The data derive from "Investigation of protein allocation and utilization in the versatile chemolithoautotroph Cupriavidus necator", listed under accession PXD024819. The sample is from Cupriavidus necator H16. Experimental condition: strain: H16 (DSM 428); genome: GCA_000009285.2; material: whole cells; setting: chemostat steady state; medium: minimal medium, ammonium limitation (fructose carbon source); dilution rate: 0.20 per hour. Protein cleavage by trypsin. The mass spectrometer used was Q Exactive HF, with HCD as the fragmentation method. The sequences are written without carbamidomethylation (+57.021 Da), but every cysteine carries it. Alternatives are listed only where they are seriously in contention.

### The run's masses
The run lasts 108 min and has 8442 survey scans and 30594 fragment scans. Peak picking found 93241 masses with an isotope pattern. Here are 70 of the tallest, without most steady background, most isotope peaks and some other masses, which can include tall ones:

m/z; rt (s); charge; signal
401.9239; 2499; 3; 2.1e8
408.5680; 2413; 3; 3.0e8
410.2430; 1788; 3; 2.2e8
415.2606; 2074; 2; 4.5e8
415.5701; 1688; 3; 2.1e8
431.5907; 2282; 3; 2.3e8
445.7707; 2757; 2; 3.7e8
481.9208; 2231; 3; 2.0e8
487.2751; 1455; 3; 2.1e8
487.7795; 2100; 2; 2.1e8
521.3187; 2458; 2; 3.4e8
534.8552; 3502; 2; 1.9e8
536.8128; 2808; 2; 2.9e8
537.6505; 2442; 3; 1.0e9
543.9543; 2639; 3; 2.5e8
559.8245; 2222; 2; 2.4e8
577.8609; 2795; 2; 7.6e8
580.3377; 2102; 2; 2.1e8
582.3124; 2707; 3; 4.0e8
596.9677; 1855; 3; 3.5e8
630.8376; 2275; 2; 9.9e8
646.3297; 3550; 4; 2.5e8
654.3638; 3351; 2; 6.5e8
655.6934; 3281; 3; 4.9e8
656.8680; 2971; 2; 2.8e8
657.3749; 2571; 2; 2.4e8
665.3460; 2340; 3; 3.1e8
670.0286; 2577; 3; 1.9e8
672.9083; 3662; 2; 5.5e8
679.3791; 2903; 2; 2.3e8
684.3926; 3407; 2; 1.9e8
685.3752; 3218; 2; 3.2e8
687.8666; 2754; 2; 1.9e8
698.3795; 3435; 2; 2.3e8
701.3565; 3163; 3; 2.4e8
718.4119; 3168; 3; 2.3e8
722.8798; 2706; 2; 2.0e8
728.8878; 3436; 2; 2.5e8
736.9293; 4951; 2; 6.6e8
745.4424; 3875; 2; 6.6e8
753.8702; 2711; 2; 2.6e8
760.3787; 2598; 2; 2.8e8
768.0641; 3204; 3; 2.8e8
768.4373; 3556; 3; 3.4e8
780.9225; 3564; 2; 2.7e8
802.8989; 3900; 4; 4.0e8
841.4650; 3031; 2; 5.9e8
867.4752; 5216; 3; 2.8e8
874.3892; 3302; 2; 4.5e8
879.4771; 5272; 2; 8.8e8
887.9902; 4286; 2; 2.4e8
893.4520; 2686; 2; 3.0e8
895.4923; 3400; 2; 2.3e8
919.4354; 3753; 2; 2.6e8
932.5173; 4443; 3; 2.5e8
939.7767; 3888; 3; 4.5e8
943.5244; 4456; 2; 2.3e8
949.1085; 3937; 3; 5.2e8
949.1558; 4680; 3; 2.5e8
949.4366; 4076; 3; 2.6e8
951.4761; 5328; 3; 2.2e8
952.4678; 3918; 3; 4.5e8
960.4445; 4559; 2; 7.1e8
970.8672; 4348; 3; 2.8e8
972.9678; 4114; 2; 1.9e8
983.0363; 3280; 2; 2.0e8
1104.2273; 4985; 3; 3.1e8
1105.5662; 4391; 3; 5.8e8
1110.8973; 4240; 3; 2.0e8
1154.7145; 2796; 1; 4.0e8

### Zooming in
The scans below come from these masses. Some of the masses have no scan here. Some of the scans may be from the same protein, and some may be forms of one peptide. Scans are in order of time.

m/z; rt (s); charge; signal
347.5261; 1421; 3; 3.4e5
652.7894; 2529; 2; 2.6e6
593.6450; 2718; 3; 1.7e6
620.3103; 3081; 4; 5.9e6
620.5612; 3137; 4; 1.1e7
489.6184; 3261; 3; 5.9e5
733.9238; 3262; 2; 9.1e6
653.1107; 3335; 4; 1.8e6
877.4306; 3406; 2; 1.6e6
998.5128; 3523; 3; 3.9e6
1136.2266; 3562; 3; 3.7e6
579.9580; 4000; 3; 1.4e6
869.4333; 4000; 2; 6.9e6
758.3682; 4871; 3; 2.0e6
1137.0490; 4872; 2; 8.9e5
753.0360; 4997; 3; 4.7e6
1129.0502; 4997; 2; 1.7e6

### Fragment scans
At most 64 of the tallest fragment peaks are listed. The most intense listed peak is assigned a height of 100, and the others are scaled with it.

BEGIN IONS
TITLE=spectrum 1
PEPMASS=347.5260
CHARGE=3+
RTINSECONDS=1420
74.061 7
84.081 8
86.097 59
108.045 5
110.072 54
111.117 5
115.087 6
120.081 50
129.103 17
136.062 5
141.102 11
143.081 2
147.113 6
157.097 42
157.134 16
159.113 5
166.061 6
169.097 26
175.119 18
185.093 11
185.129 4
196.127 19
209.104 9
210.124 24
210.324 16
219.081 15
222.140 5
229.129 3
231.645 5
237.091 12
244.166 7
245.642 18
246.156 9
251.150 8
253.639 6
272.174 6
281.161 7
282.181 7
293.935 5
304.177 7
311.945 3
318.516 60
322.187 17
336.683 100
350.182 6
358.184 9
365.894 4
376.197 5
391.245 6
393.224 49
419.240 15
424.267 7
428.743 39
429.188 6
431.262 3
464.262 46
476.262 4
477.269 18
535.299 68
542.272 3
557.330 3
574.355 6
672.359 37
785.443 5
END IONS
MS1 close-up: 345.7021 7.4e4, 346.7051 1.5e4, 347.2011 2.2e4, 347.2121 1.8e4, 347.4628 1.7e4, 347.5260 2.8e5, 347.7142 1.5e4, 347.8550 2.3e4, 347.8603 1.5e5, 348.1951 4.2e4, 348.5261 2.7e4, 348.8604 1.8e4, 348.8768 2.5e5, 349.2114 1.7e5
Top hit: SPAIHAAFAR
P(correct): 99%
Runners-up: -
Protein: Shikimate dehydrogenase (NADP(+)) (aroE, Q0K6Y5)
Peaks accounted for:
immonium L/I 86.097
immonium H 110.072
internal-AA-CO 115.087
immonium F 120.081
internal-PA-CO 141.102
internal-AA 143.081
a(2) 157.097
internal-AI-CO 157.134
internal-PA 169.097
y(1) 175.119
b(2) 185.093
internal-AI 185.129
internal-HA 209.104
y(2)-NH3 229.129
y(2) 246.156
internal-IH 251.150
b(5)²⁺ 253.639
internal-PAI 282.181
y(9)³⁺ 318.516
internal-AIH 322.187
y(6)²⁺ 336.683
y(3)-NH3 376.197
y(3) 393.224
internal-PAIH 419.240
y(8)²⁺ 428.743
y(4) 464.262
y(9)²⁺ 477.269
y(5) 535.299
y(6) 672.359
y(7) 785.443

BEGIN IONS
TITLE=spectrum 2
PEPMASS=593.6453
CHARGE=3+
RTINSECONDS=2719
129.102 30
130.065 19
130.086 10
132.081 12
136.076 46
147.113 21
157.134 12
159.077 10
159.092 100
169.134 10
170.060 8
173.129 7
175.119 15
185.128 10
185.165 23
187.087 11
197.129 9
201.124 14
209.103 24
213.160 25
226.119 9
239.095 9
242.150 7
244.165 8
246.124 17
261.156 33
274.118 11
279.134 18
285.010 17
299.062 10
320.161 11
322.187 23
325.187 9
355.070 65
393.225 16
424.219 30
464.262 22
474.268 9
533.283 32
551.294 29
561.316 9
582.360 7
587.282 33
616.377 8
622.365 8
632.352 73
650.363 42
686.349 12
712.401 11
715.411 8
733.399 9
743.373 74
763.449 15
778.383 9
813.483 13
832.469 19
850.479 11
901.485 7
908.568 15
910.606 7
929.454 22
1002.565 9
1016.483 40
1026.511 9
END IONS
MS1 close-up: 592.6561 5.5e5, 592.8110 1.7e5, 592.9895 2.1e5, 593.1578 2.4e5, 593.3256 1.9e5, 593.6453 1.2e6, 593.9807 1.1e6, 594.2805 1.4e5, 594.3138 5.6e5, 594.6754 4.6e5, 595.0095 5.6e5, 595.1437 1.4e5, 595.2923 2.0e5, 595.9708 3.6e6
Top hit: AHLAASVISWGVYYNK
P(correct): 99%
Runners-up: -
Protein: ABC-type transporter, periplasmic component (H16_A0935, Q0KD40)
Peaks accounted for:
y(1)-H2O 129.102
y(1)-NH3 130.086
immonium Y 136.076
y(1) 147.113
internal-LA-CO 157.134
internal-AS 159.077
immonium W 159.092
internal-IS-CO 173.129
internal-LA 185.128
internal-VI-CO 185.165
internal-IS 201.124
b(2) 209.103
internal-VI 213.160
internal-SW-CO 246.124
y(2) 261.156
internal-SW 274.118
internal-GVY 320.161
b(3) 322.187
b(4) 393.225
y(3) 424.219
b(5) 464.262
b(6)-H2O 533.283
b(6) 551.294
y(4) 587.282
a(7) 622.365
b(7)-H2O 632.352
b(7) 650.363
y(5) 686.349
y(6) 743.373
b(8) 763.449
b(9)-H2O 832.469
b(9) 850.479
y(7) 929.454
y(8) 1016.483

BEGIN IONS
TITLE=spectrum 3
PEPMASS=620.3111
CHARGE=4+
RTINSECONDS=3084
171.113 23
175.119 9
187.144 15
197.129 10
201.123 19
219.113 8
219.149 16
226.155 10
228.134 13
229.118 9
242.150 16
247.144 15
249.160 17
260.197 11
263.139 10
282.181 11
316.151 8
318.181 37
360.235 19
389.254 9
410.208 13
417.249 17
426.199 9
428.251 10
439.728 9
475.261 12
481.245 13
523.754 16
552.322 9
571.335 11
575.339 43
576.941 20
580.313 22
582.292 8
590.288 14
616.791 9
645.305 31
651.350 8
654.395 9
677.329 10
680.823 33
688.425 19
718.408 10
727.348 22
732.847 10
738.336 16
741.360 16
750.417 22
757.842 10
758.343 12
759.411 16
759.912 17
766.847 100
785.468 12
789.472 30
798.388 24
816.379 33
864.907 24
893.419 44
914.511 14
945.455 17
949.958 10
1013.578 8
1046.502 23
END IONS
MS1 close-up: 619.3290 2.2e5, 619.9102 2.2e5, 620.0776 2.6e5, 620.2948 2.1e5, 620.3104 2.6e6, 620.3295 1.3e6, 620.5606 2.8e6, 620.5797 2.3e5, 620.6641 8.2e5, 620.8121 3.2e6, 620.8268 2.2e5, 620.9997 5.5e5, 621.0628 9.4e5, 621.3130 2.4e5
Top hit: VAFVYIGPVGDAGWTFAHDN[Deamidated]GRK
P(correct): 99%
Runners-up: -
Protein: ABC-type transporter, periplasmic component (H16_A0935, Q0KD40)
Peaks accounted for:
b(2) 171.113
internal-PV 197.129
internal-AF 219.113
internal-FV-CO 219.149
internal-FV 247.144
internal-VY 263.139
b(3) 318.181
y(3) 360.235
a(4) 389.254
internal-FVY 410.208
b(4) 417.249
y(4) 475.261
internal-AFVY 481.245
y(9)²⁺ 523.754
a(5) 552.322
y(16)³⁺ 576.941
b(5) 580.313
y(5) 590.288
y(10)²⁺ 616.791
y(11)²⁺ 645.305
y(12)²⁺ 680.823
y(6) 727.348
y(13)²⁺ 738.336
b(7) 750.417
y(14)-H2O²⁺ 757.842
y(14)-H2O²⁺ isotope 758.343
y(14)²⁺ 766.847
y(7) 798.388
y(15)²⁺ 816.379
y(16)²⁺ 864.907
y(17)²⁺ 893.419
y(8) 945.455
y(18)²⁺ 949.958
y(9) 1046.502

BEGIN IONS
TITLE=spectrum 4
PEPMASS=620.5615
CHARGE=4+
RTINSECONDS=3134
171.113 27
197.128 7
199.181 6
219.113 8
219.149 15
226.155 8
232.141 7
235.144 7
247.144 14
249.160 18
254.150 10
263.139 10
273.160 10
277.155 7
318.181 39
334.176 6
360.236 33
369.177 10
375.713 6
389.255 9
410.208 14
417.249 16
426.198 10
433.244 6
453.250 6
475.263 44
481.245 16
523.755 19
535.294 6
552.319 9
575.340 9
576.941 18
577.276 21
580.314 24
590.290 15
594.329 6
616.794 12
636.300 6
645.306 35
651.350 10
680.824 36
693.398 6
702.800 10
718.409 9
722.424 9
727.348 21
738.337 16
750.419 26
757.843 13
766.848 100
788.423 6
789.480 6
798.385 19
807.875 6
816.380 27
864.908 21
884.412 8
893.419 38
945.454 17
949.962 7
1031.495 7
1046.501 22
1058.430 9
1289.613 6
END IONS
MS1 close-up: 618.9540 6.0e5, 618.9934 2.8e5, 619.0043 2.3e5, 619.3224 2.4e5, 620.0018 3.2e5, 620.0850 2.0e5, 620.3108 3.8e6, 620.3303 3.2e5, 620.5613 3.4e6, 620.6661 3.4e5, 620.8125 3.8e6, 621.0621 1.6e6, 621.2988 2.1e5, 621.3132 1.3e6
Top hit: VAFVYIGPVGDAGWTFAHDN[Deamidated]GRK with an M+1 precursor
P(correct): 70%
Runners-up: -
Protein: ABC-type transporter, periplasmic component (H16_A0935, Q0KD40), if the peptide is right
Peaks accounted for:
b(2) 171.113
internal-PV 197.128
internal-AF 219.113
internal-FV-CO 219.149
internal-VY-CO 235.144
internal-FV 247.144
internal-YI-CO 249.160
internal-GPV 254.150
internal-VY 263.139
internal-YI 277.155
b(3) 318.181
internal-YIG 334.176
y(3) 360.236
internal-PVGD 369.177
a(4) 389.255
internal-FVY 410.208
b(4) 417.249
internal-VYIG 433.244
y(4) 475.263
internal-AFVY 481.245
y(9)²⁺ 523.755
a(5) 552.319
y(16)³⁺ 576.941
y(16)³⁺ isotope 577.276
b(5) 580.314
y(5) 590.290
y(10)²⁺ 616.794
y(11)-H2O²⁺ 636.300
y(11)²⁺ 645.306
y(12)²⁺ 680.824
b(6) 693.398
a(7) 722.424
y(6) 727.348
y(13)²⁺ 738.337
b(7) 750.419
y(14)-H2O²⁺ 757.843
y(14)²⁺ 766.848
y(7) 798.385
y(15)-NH3²⁺ 807.875
y(15)²⁺ 816.380
y(16)²⁺ 864.908
y(17)-H2O²⁺ 884.412
y(17)²⁺ 893.419
y(8) 945.454
y(18)²⁺ 949.962
y(19)²⁺ 1031.495
y(9) 1046.501
y(11) 1289.613

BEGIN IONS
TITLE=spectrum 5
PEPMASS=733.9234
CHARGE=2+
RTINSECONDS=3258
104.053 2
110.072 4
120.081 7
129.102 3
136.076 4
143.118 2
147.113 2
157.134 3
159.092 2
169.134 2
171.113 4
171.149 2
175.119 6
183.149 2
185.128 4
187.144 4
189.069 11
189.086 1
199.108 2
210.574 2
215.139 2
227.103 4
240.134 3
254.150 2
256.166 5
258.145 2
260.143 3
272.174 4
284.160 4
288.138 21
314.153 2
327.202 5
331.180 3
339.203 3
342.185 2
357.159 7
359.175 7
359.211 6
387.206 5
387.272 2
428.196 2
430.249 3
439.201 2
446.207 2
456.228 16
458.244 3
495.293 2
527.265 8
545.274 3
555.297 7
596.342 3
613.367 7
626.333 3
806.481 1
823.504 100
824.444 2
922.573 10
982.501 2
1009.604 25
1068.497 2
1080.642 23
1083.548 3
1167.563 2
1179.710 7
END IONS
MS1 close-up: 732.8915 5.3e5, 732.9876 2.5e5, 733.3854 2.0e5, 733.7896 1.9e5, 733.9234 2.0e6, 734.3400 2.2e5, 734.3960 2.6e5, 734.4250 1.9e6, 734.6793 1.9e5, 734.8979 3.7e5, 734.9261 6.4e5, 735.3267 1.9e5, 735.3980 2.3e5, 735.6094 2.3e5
Top hit: MGVVASVPIPEVIR
P(correct): 99%
Runners-up: -
Protein: ABC-type transporter, periplasmic component (H16_A0935, Q0KD40)
Peaks accounted for:
immonium M 104.053
internal-VA-CO 143.118
internal-VA 171.113
y(1) 175.119
b(2) 189.069
internal-PE-CO 199.108
internal-PE 227.103
internal-VAS-H2O 240.134
internal-GVV 256.166
internal-VAS 258.145
a(3) 260.143
internal-SVP 284.160
b(3) 288.138
internal-GVVA 327.202
a(4) 359.211
b(4) 387.206
y(3) 387.272
a(5) 430.249
b(5) 458.244
b(6)-H2O 527.265
b(6) 545.274
y(5)-NH3 596.342
y(5) 613.367
b(7)-H2O 626.333
y(7)-NH3 806.481
y(7) 823.504
y(8) 922.573
y(9) 1009.604
y(10) 1080.642
y(11) 1179.710

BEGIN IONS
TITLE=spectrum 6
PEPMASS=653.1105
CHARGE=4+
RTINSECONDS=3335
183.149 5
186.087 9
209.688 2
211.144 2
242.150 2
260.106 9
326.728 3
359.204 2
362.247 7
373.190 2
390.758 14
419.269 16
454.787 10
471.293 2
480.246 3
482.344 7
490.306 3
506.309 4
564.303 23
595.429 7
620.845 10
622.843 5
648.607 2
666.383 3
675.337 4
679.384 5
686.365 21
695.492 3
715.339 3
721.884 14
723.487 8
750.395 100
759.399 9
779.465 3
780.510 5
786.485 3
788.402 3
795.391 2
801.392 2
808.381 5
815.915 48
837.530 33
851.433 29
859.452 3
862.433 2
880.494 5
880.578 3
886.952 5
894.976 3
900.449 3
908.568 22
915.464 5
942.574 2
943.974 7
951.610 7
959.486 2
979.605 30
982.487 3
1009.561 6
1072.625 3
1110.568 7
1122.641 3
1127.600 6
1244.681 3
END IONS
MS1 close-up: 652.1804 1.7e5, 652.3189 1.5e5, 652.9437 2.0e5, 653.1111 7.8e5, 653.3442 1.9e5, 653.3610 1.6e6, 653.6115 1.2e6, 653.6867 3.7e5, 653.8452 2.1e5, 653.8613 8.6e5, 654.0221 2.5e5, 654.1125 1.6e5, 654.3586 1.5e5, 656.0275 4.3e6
Top hit: RVLLLGAGGAAMGAMLPLIECRPSR
P(correct): 99%
Runners-up: -
Protein: Shikimate dehydrogenase (NADP(+)) (aroE, Q0K6Y5)
Peaks accounted for:
internal-LP-CO 183.149
internal-GAG 186.087
internal-LP 211.144
internal-LGA 242.150
internal-AMG 260.106
b(6)²⁺ 326.728
y(3) 359.204
b(7)²⁺ 362.247
internal-GAML 373.190
b(8)²⁺ 390.758
b(9)²⁺ 419.269
b(10)²⁺ 454.787
b(4) 482.344
b(11)²⁺ 490.306
y(9)²⁺ 564.303
b(5) 595.429
y(10)²⁺ 620.845
parent-H2O⁴⁺ 648.607
y(5) 675.337
y(11)²⁺ 686.365
a(7) 695.492
y(12)²⁺ 721.884
b(7) 723.487
y(13)²⁺ 750.395
b(8) 780.510
y(14)²⁺ 815.915
b(9) 837.530
y(15)²⁺ 851.433
a(10) 880.578
y(16)²⁺ 886.952
b(10) 908.568
y(17)²⁺ 915.464
y(18)²⁺ 943.974
a(11) 951.610
b(11) 979.605
y(9)-NH3 1110.568
y(9) 1127.600

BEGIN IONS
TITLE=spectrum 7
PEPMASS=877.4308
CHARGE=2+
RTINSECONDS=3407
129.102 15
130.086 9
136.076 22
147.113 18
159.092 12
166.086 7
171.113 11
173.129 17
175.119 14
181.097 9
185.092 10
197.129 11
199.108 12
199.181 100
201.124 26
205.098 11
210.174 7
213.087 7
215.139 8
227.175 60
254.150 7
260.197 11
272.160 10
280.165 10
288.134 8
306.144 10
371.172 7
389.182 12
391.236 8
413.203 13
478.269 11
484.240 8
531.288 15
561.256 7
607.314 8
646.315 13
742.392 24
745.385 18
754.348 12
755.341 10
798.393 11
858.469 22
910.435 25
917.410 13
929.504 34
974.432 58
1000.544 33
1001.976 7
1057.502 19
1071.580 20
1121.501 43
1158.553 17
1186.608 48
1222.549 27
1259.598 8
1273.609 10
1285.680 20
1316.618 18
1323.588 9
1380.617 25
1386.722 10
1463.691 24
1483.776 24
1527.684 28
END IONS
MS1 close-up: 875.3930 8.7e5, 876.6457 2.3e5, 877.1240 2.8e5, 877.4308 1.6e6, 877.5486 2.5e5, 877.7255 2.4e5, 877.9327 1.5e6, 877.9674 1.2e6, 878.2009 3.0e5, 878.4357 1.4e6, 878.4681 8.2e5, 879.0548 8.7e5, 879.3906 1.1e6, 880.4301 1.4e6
Top hit: LIFGTTFGYM[Oxidation]ESMLK
P(correct): 99%
Runners-up: -
Protein: ABC-type transporter, periplasmic component (H16_A0935, Q0KD40)
Peaks accounted for:
y(1)-H2O 129.102
y(1)-NH3 130.086
immonium Y 136.076
y(1) 147.113
a(2) 199.181
internal-FG 205.098
b(2) 227.175
y(2) 260.197
internal-FGT-H2O 288.134
internal-FGT 306.144
y(3) 391.236
y(4) 478.269
y(9)²⁺ 561.256
y(5) 607.314
y(6) 754.348
y(13)-H2O²⁺ 755.341
y(8)-CH4SO 910.435
y(7) 917.410
y(8) 974.432
y(9)-CH4SO 1057.502
y(9) 1121.501
y(10)-CH4SO 1158.553
y(10) 1222.549
y(11)-CH4SO 1259.598
y(12)-CH4SO 1316.618
y(11) 1323.588
y(12) 1380.617
y(13)-CH4SO 1463.691
y(13) 1527.684

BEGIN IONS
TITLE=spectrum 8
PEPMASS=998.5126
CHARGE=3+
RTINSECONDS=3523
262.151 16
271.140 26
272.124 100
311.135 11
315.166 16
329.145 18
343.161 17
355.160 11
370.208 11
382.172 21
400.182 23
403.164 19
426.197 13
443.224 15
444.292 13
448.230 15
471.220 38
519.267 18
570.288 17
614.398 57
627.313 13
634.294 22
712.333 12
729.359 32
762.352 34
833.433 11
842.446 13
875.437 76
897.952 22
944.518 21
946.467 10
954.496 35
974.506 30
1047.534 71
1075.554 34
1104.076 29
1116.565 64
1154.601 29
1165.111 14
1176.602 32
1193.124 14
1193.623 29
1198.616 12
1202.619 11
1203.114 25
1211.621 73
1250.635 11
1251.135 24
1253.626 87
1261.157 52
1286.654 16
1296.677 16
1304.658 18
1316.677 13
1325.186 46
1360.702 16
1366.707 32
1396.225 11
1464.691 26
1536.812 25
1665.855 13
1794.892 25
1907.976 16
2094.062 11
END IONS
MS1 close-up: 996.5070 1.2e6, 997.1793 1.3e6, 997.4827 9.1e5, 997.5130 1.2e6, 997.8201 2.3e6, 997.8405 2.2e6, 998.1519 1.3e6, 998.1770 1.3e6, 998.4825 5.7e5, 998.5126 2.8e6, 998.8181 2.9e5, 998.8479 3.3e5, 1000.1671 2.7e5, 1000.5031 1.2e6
Top hit: AEAAGAVNTLWIEEGLIHGDNTDGIGLVR with an M+2 precursor
P(correct): 99%
Runners-up: -
Protein: Shikimate dehydrogenase (NADP(+)) (aroE, Q0K6Y5)
Peaks accounted for:
internal-AAGA 271.140
b(3) 272.124
a(4) 315.166
internal-EAAG 329.145
b(4) 343.161
b(5)-H2O 382.172
b(5) 400.182
a(6) 443.224
y(4) 444.292
b(6) 471.220
b(7) 570.288
y(6) 614.398
y(12)²⁺ 627.313
y(16)²⁺ 833.433
y(17)²⁺ 897.952
y(9) 944.518
y(18)²⁺ 954.496
y(19)²⁺ 1047.534
y(20)²⁺ 1104.076
y(11) 1116.565
y(21)²⁺ 1154.601
y(22)-H2O²⁺ 1202.619
y(22)-NH3²⁺ 1203.114
y(22)²⁺ 1211.621
y(12) 1253.626
y(23)²⁺ 1261.157
y(24)²⁺ 1296.677
y(25)-NH3²⁺ 1316.677
y(25)²⁺ 1325.186
y(26)²⁺ 1360.702
y(13) 1366.707
y(27)²⁺ 1396.225
y(15) 1536.812
y(16) 1665.855
y(17) 1794.892
y(18) 1907.976
y(19) 2094.062

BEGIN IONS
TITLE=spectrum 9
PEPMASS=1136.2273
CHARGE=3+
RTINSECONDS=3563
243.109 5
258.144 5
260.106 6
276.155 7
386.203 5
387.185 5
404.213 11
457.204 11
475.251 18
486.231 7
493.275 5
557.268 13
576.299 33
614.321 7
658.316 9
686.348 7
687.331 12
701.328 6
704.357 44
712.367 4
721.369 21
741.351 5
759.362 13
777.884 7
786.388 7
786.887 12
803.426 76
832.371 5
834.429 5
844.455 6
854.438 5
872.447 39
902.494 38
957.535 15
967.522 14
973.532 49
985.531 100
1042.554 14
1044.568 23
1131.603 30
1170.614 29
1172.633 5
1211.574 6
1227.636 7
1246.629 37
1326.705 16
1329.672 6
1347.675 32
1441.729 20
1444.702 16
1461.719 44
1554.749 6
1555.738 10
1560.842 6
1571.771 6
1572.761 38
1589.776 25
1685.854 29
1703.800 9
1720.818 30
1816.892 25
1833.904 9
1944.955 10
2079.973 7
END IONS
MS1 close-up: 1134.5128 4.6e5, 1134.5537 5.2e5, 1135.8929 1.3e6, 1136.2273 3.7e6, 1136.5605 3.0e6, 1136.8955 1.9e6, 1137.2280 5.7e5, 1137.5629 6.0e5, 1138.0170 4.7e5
Top hit: EREAATTLIGQGVDMLMQNTDSAAVVQTAQEK with an M+1 precursor
P(correct): 99%
Runners-up: -
Protein: ABC-type transporter, periplasmic component (H16_A0935, Q0KD40)
Peaks accounted for:
internal-QN 243.109
y(2)-H2O 258.144
internal-MQ 260.106
y(2) 276.155
y(3)-H2O 386.203
y(3)-NH3 387.185
y(3) 404.213
y(4) 475.251
b(4) 486.231
b(5) 557.268
y(5) 576.299
b(12)²⁺ 614.321
b(6) 658.316
y(6)-H2O 686.348
y(6)-NH3 687.331
y(6) 704.357
b(14)-H2O²⁺ 712.367
b(14)²⁺ 721.369
b(7)-H2O 741.351
b(7) 759.362
b(15)-H2O²⁺ 777.884
b(15)²⁺ 786.887
y(7) 803.426
b(16)-H2O²⁺ 834.429
a(8) 844.455
b(8)-H2O 854.438
b(8) 872.447
y(8) 902.494
a(9) 957.535
b(9)-H2O 967.522
y(9) 973.532
b(9) 985.531
b(10) 1042.554
y(10) 1044.568
y(11) 1131.603
b(11) 1170.614
b(12) 1227.636
y(12) 1246.629
b(13) 1326.705
y(13)-H2O 1329.672
y(13) 1347.675
b(14) 1441.729
y(14)-NH3 1444.702
y(14) 1461.719
b(15)-H2O 1554.749
b(15)-NH3 1555.738
y(15)-H2O 1571.771
b(15) 1572.761
y(15) 1589.776
b(16) 1685.854
y(16)-NH3 1703.800
y(16) 1720.818
b(17) 1816.892
y(17) 1833.904
b(18) 1944.955
y(19) 2079.973

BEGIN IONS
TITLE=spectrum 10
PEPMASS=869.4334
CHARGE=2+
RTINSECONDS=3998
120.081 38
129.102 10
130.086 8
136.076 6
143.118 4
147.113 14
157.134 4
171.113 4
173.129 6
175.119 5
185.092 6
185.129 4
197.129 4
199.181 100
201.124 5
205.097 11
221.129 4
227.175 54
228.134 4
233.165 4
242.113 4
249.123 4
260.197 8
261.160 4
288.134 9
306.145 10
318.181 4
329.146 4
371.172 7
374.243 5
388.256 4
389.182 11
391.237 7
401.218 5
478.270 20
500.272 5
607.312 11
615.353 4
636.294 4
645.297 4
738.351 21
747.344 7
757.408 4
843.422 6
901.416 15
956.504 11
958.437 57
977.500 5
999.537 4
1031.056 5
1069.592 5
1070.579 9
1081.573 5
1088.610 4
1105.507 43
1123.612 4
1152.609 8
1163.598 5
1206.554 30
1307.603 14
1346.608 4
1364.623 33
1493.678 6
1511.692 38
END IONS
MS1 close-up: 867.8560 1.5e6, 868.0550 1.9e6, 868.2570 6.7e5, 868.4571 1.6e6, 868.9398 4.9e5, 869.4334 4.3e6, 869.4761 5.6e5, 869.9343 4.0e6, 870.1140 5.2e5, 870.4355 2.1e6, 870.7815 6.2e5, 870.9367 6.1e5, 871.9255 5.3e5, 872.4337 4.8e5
Relative to scan 7, the neutral mass is about 15.99 Da lighter. Shared peaks include that scan's b(2), y(1), y(2), y(3), y(4) and y(5). Moved by the same mass: that scan's y(6) to 738.351, y(7) to 901.416, y(8) to 958.437, y(9) to 1105.507, y(10) to 1206.554.
Top hit: LIFGTTFGYMESMLK
P(correct): 99%
Runners-up: -
Protein: ABC-type transporter, periplasmic component (H16_A0935, Q0KD40)
Peaks accounted for:
immonium F 120.081
y(1)-H2O 129.102
y(1)-NH3 130.086
immonium Y 136.076
y(1) 147.113
a(2) 199.181
internal-FG 205.097
internal-TF-CO 221.129
b(2) 227.175
internal-IF-CO 233.165
internal-TF 249.123
y(2) 260.197
internal-IF 261.160
internal-FGT-H2O 288.134
internal-FGT 306.145
internal-IFG 318.181
b(3) 374.243
y(3) 391.237
y(4) 478.270
y(5) 607.312
b(6)-H2O 615.353
y(11)-H2O²⁺ 645.297
y(6) 738.351
y(13)-H2O²⁺ 747.344
y(7) 901.416
y(8) 958.437
y(9) 1105.507
y(10) 1206.554
y(11) 1307.603
y(12)-H2O 1346.608
y(12) 1364.623
y(13)-H2O 1493.678
y(13) 1511.692

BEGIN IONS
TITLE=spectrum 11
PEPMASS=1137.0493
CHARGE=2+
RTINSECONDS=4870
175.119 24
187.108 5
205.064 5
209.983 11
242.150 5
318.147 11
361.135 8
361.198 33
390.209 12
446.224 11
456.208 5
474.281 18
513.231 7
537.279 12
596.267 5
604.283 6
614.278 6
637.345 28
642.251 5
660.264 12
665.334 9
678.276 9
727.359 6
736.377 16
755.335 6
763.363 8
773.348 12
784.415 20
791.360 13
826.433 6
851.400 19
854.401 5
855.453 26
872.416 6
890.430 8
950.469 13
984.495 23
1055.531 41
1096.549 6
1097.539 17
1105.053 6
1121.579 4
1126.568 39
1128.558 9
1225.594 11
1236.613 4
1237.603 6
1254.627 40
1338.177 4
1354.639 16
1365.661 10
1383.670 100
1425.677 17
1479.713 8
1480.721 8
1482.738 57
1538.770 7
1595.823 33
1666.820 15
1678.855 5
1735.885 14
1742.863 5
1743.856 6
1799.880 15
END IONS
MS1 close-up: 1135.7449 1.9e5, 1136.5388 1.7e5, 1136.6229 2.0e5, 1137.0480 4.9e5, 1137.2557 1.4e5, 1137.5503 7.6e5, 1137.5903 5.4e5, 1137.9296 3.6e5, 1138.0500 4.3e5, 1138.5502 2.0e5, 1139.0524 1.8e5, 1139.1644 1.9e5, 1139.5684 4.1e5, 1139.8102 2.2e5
Top hit: TSDGLGM[Oxidation]LVEQAAEAFYIWR
P(correct): 99%
Runners-up: -
Protein: Shikimate dehydrogenase (NADP(+)) (aroE, Q0K6Y5)
Peaks accounted for:
y(1) 175.119
internal-GM[Oxidation] 205.064
internal-LGM[Oxidation] 318.147
b(4) 361.135
y(2) 361.198
b(5)-H2O 456.208
y(3) 474.281
b(6)-H2O 513.231
b(7)-CH4SO 614.278
y(4) 637.345
b(7)-H2O 660.264
b(7) 678.276
b(8)-CH4SO 727.359
a(8) 763.363
b(8)-H2O 773.348
y(5) 784.415
b(8) 791.360
b(9)-CH4SO 826.433
y(6) 855.453
b(9)-H2O 872.416
b(9) 890.430
y(7) 984.495
y(8) 1055.531
parent-CH4SO²⁺ 1105.053
y(9) 1126.568
y(10)-H2O 1236.613
y(10)-NH3 1237.603
y(10) 1254.627
y(11)-H2O 1365.661
y(11) 1383.670
b(15)-CH4SO 1425.677
y(12) 1482.738
y(13) 1595.823
y(14)-CH4SO 1678.855
y(15)-CH4SO 1735.885
y(14) 1742.863
y(14) isotope 1743.856
y(15) 1799.880

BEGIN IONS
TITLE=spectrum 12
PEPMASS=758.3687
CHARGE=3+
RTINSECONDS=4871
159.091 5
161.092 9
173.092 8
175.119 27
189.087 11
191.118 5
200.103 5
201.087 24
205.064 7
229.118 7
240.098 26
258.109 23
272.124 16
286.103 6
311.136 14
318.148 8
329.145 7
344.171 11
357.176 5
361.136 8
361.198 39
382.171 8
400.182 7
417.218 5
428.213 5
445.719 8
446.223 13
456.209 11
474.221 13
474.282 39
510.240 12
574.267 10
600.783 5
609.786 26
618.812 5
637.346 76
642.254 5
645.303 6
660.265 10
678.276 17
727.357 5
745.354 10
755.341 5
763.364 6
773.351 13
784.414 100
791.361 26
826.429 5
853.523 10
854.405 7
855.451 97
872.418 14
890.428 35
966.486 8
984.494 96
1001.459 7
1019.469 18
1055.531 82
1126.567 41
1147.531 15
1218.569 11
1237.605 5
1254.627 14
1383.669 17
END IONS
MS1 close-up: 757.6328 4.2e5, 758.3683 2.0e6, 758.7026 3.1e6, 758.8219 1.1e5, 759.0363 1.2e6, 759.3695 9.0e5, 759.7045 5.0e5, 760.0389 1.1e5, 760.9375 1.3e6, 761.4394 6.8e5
Same neutral mass as scan 11, in a different charge state and at about the same time. Recurring here: that scan's y(4), y(5), y(6), y(7), y(8), y(9), y(10) and y(11).
Top hit: TSDGLGM[Oxidation]LVEQAAEAFYIWR
P(correct): 99%
Runners-up: -
Protein: Shikimate dehydrogenase (NADP(+)) (aroE, Q0K6Y5)
Peaks accounted for:
immonium W 159.091
a(2) 161.092
internal-AE-CO 173.092
y(1) 175.119
b(2) 189.087
internal-QA 200.103
internal-AE 201.087
internal-GM[Oxidation] 205.064
internal-VE 229.118
internal-EQ-H2O 240.098
internal-EQ 258.109
internal-AAE 272.124
b(3)-H2O 286.103
internal-EQA-H2O 311.136
internal-LGM[Oxidation] 318.148
internal-EQA 329.145
y(2)-NH3 344.171
internal-VEQ 357.176
b(4) 361.136
y(2) 361.198
internal-EQAA 400.182
internal-GM[Oxidation]LV 417.218
internal-VEQA 428.213
a(5) 446.223
b(5)-H2O 456.209
b(5) 474.221
y(3) 474.282
y(10)-H2O²⁺ 618.812
y(4) 637.346
b(7)-H2O 660.265
b(7) 678.276
b(8)-CH4SO 727.357
a(8) 763.364
b(8)-H2O 773.351
y(5) 784.414
b(8) 791.361
b(9)-CH4SO 826.429
y(6) 855.451
b(9)-H2O 872.418
b(9) 890.428
y(7)-H2O 966.486
y(7) 984.494
b(10)-H2O 1001.459
b(10) 1019.469
y(8) 1055.531
y(9) 1126.567
b(11) 1147.531
b(12) 1218.569
y(10)-NH3 1237.605
y(10) 1254.627
y(11) 1383.669

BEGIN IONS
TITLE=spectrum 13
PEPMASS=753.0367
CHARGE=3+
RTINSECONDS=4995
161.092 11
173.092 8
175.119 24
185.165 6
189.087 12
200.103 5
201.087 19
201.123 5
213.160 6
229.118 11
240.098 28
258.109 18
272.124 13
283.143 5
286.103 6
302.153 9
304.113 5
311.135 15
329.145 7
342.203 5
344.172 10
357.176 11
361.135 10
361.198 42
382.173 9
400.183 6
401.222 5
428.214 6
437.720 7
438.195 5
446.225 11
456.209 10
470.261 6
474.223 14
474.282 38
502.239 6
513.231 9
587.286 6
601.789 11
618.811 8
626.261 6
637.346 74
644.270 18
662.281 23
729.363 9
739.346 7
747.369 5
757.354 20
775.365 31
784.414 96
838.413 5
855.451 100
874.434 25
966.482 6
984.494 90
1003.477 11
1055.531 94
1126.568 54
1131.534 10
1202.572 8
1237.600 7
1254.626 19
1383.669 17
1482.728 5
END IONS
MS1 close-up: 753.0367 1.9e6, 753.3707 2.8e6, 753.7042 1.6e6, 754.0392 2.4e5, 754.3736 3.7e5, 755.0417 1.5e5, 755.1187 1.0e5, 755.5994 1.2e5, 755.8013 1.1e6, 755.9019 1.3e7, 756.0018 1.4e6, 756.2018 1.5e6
Compared with scan 11, this peptide measures about 16.00 Da lighter. Shared peaks include scan 11's y(5), y(6), y(7), y(8), y(9), y(10), y(11) and y(12). Shifted by that mass: that scan's b(7) to 662.281, b(8) to 775.365, b(9) to 874.434.
Top hit: TSDGLGMLVEQAAEAFYIWR
P(correct): 99%
Runners-up: -
Protein: Shikimate dehydrogenase (NADP(+)) (aroE, Q0K6Y5)
Peaks accounted for:
a(2) 161.092
internal-AE-CO 173.092
y(1) 175.119
internal-LV-CO 185.165
b(2) 189.087
internal-QA 200.103
internal-AE 201.087
internal-VE-CO 201.123
internal-LV 213.160
internal-VE 229.118
internal-EQ-H2O 240.098
internal-EQ 258.109
internal-AAE 272.124
b(3)-H2O 286.103
internal-LGM 302.153
b(3) 304.113
internal-EQA-H2O 311.135
internal-EQA 329.145
internal-LVE 342.203
y(2)-NH3 344.172
internal-VEQ 357.176
b(4) 361.135
y(2) 361.198
internal-EQAA 400.183
internal-GMLV 401.222
internal-VEQA 428.214
a(5) 446.225
b(5)-H2O 456.209
internal-LVEQ 470.261
b(5) 474.223
y(3) 474.282
b(6)-H2O 513.231
y(10)-H2O²⁺ 618.811
y(4) 637.346
b(7)-H2O 644.270
b(7) 662.281
a(8) 747.369
b(8)-H2O 757.354
b(8) 775.365
y(5) 784.414
y(6) 855.451
b(9) 874.434
y(7)-H2O 966.482
y(7) 984.494
b(10) 1003.477
y(8) 1055.531
y(9) 1126.568
b(11) 1131.534
b(12) 1202.572
y(10)-NH3 1237.600
y(10) 1254.626
y(11) 1383.669
y(12) 1482.728

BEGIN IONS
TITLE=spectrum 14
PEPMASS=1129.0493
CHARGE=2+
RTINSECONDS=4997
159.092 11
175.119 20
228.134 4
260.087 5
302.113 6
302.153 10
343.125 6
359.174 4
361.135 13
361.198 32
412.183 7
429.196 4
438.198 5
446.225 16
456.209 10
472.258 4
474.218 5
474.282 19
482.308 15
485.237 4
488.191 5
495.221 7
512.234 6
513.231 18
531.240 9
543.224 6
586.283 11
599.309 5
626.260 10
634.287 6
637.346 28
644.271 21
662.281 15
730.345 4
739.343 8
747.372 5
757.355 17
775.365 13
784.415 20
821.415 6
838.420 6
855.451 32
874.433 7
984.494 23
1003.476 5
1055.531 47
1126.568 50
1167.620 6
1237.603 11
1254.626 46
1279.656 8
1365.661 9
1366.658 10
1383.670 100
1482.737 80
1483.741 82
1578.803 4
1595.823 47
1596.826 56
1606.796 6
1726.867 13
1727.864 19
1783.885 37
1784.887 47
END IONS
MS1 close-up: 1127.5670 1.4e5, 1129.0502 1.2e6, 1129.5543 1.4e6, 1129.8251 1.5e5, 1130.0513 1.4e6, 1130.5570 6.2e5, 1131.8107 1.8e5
The same neutral mass as scan 13, in a different charge state and at about the same time. Recurring here: that scan's y(5), y(6), y(7), y(8), y(9), y(10), y(11) and y(12).
Top hit: TSDGLGMLVEQAAEAFYIWR
P(correct): 99%
Runners-up: -
Protein: Shikimate dehydrogenase (NADP(+)) (aroE, Q0K6Y5)
Peaks accounted for:
immonium W 159.092
y(1) 175.119
internal-GLG 228.134
internal-SDG 260.087
internal-LGM 302.153
b(4)-H2O 343.125
internal-GLGM 359.174
b(4) 361.135
y(2) 361.198
a(5) 446.225
b(5)-H2O 456.209
b(5) 474.218
y(3) 474.282
b(6)-H2O 513.231
b(6) 531.240
a(7) 634.287
y(4) 637.346
b(7)-H2O 644.271
b(7) 662.281
a(8) 747.372
b(8)-H2O 757.355
b(8) 775.365
y(5) 784.415
y(6)-NH3 838.420
y(6) 855.451
b(9) 874.433
y(7) 984.494
b(10) 1003.476
y(8) 1055.531
y(9) 1126.568
y(10)-NH3 1237.603
y(10) 1254.626
y(11)-H2O 1365.661
y(11)-H2O isotope 1366.658
y(11) 1383.670
y(12) 1482.737
y(12) isotope 1483.741
y(13)-NH3 1578.803
y(13) 1595.823
y(13) isotope 1596.826
y(14) 1726.867
y(14) isotope 1727.864
y(15) 1783.885
y(15) isotope 1784.887

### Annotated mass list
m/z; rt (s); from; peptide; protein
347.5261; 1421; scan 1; SPAIHAAFAR; aroE
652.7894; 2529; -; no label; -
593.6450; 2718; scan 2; AHLAASVISWGVYYNK; ABC-type transporter, periplasmic component (Q0KD40)
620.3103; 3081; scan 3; VAFVYIGPVGDAGWTFAHDN[Deamidated]GRK; ABC-type transporter, periplasmic component (Q0KD40)
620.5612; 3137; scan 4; VAFVYIGPVGDAGWTFAHDN[Deamidated]GRK with an M+1 precursor (uncertain); ABC-type transporter, periplasmic component (Q0KD40), if the peptide is right
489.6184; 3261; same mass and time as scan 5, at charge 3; MGVVASVPIPEVIR; ABC-type transporter, periplasmic component (Q0KD40)
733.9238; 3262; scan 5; MGVVASVPIPEVIR; ABC-type transporter, periplasmic component (Q0KD40)
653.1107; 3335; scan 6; RVLLLGAGGAAMGAMLPLIECRPSR; aroE
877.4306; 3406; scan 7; LIFGTTFGYM[Oxidation]ESMLK; ABC-type transporter, periplasmic component (Q0KD40)
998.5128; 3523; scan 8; AEAAGAVNTLWIEEGLIHGDNTDGIGLVR with an M+2 precursor; aroE
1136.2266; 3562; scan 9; EREAATTLIGQGVDMLMQNTDSAAVVQTAQEK with an M+1 precursor; ABC-type transporter, periplasmic component (Q0KD40)
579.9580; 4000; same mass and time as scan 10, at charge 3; LIFGTTFGYMESMLK; ABC-type transporter, periplasmic component (Q0KD40)
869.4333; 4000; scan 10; LIFGTTFGYMESMLK; ABC-type transporter, periplasmic component (Q0KD40)
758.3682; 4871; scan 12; TSDGLGM[Oxidation]LVEQAAEAFYIWR; aroE
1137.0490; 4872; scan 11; TSDGLGM[Oxidation]LVEQAAEAFYIWR; aroE
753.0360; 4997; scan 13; TSDGLGMLVEQAAEAFYIWR; aroE
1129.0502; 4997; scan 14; TSDGLGMLVEQAAEAFYIWR; aroE

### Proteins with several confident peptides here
- Scans 1, 6, 8, 11, 12, 13 and 14: 4 peptides of Shikimate dehydrogenase (NADP(+)) (aroE, Q0K6Y5). These scans cover residues 26-35, 89-117, 131-155 and 253-272 of its 295 residues.
- Scans 2, 3, 5, 7, 9 and 10: 5 peptides of ABC-type transporter, periplasmic component (H16_A0935, Q0KD40). These scans cover residues 52-74, 113-127, 176-189, 221-252 and 270-285 of its 381 residues. Scan 4 may belong here too.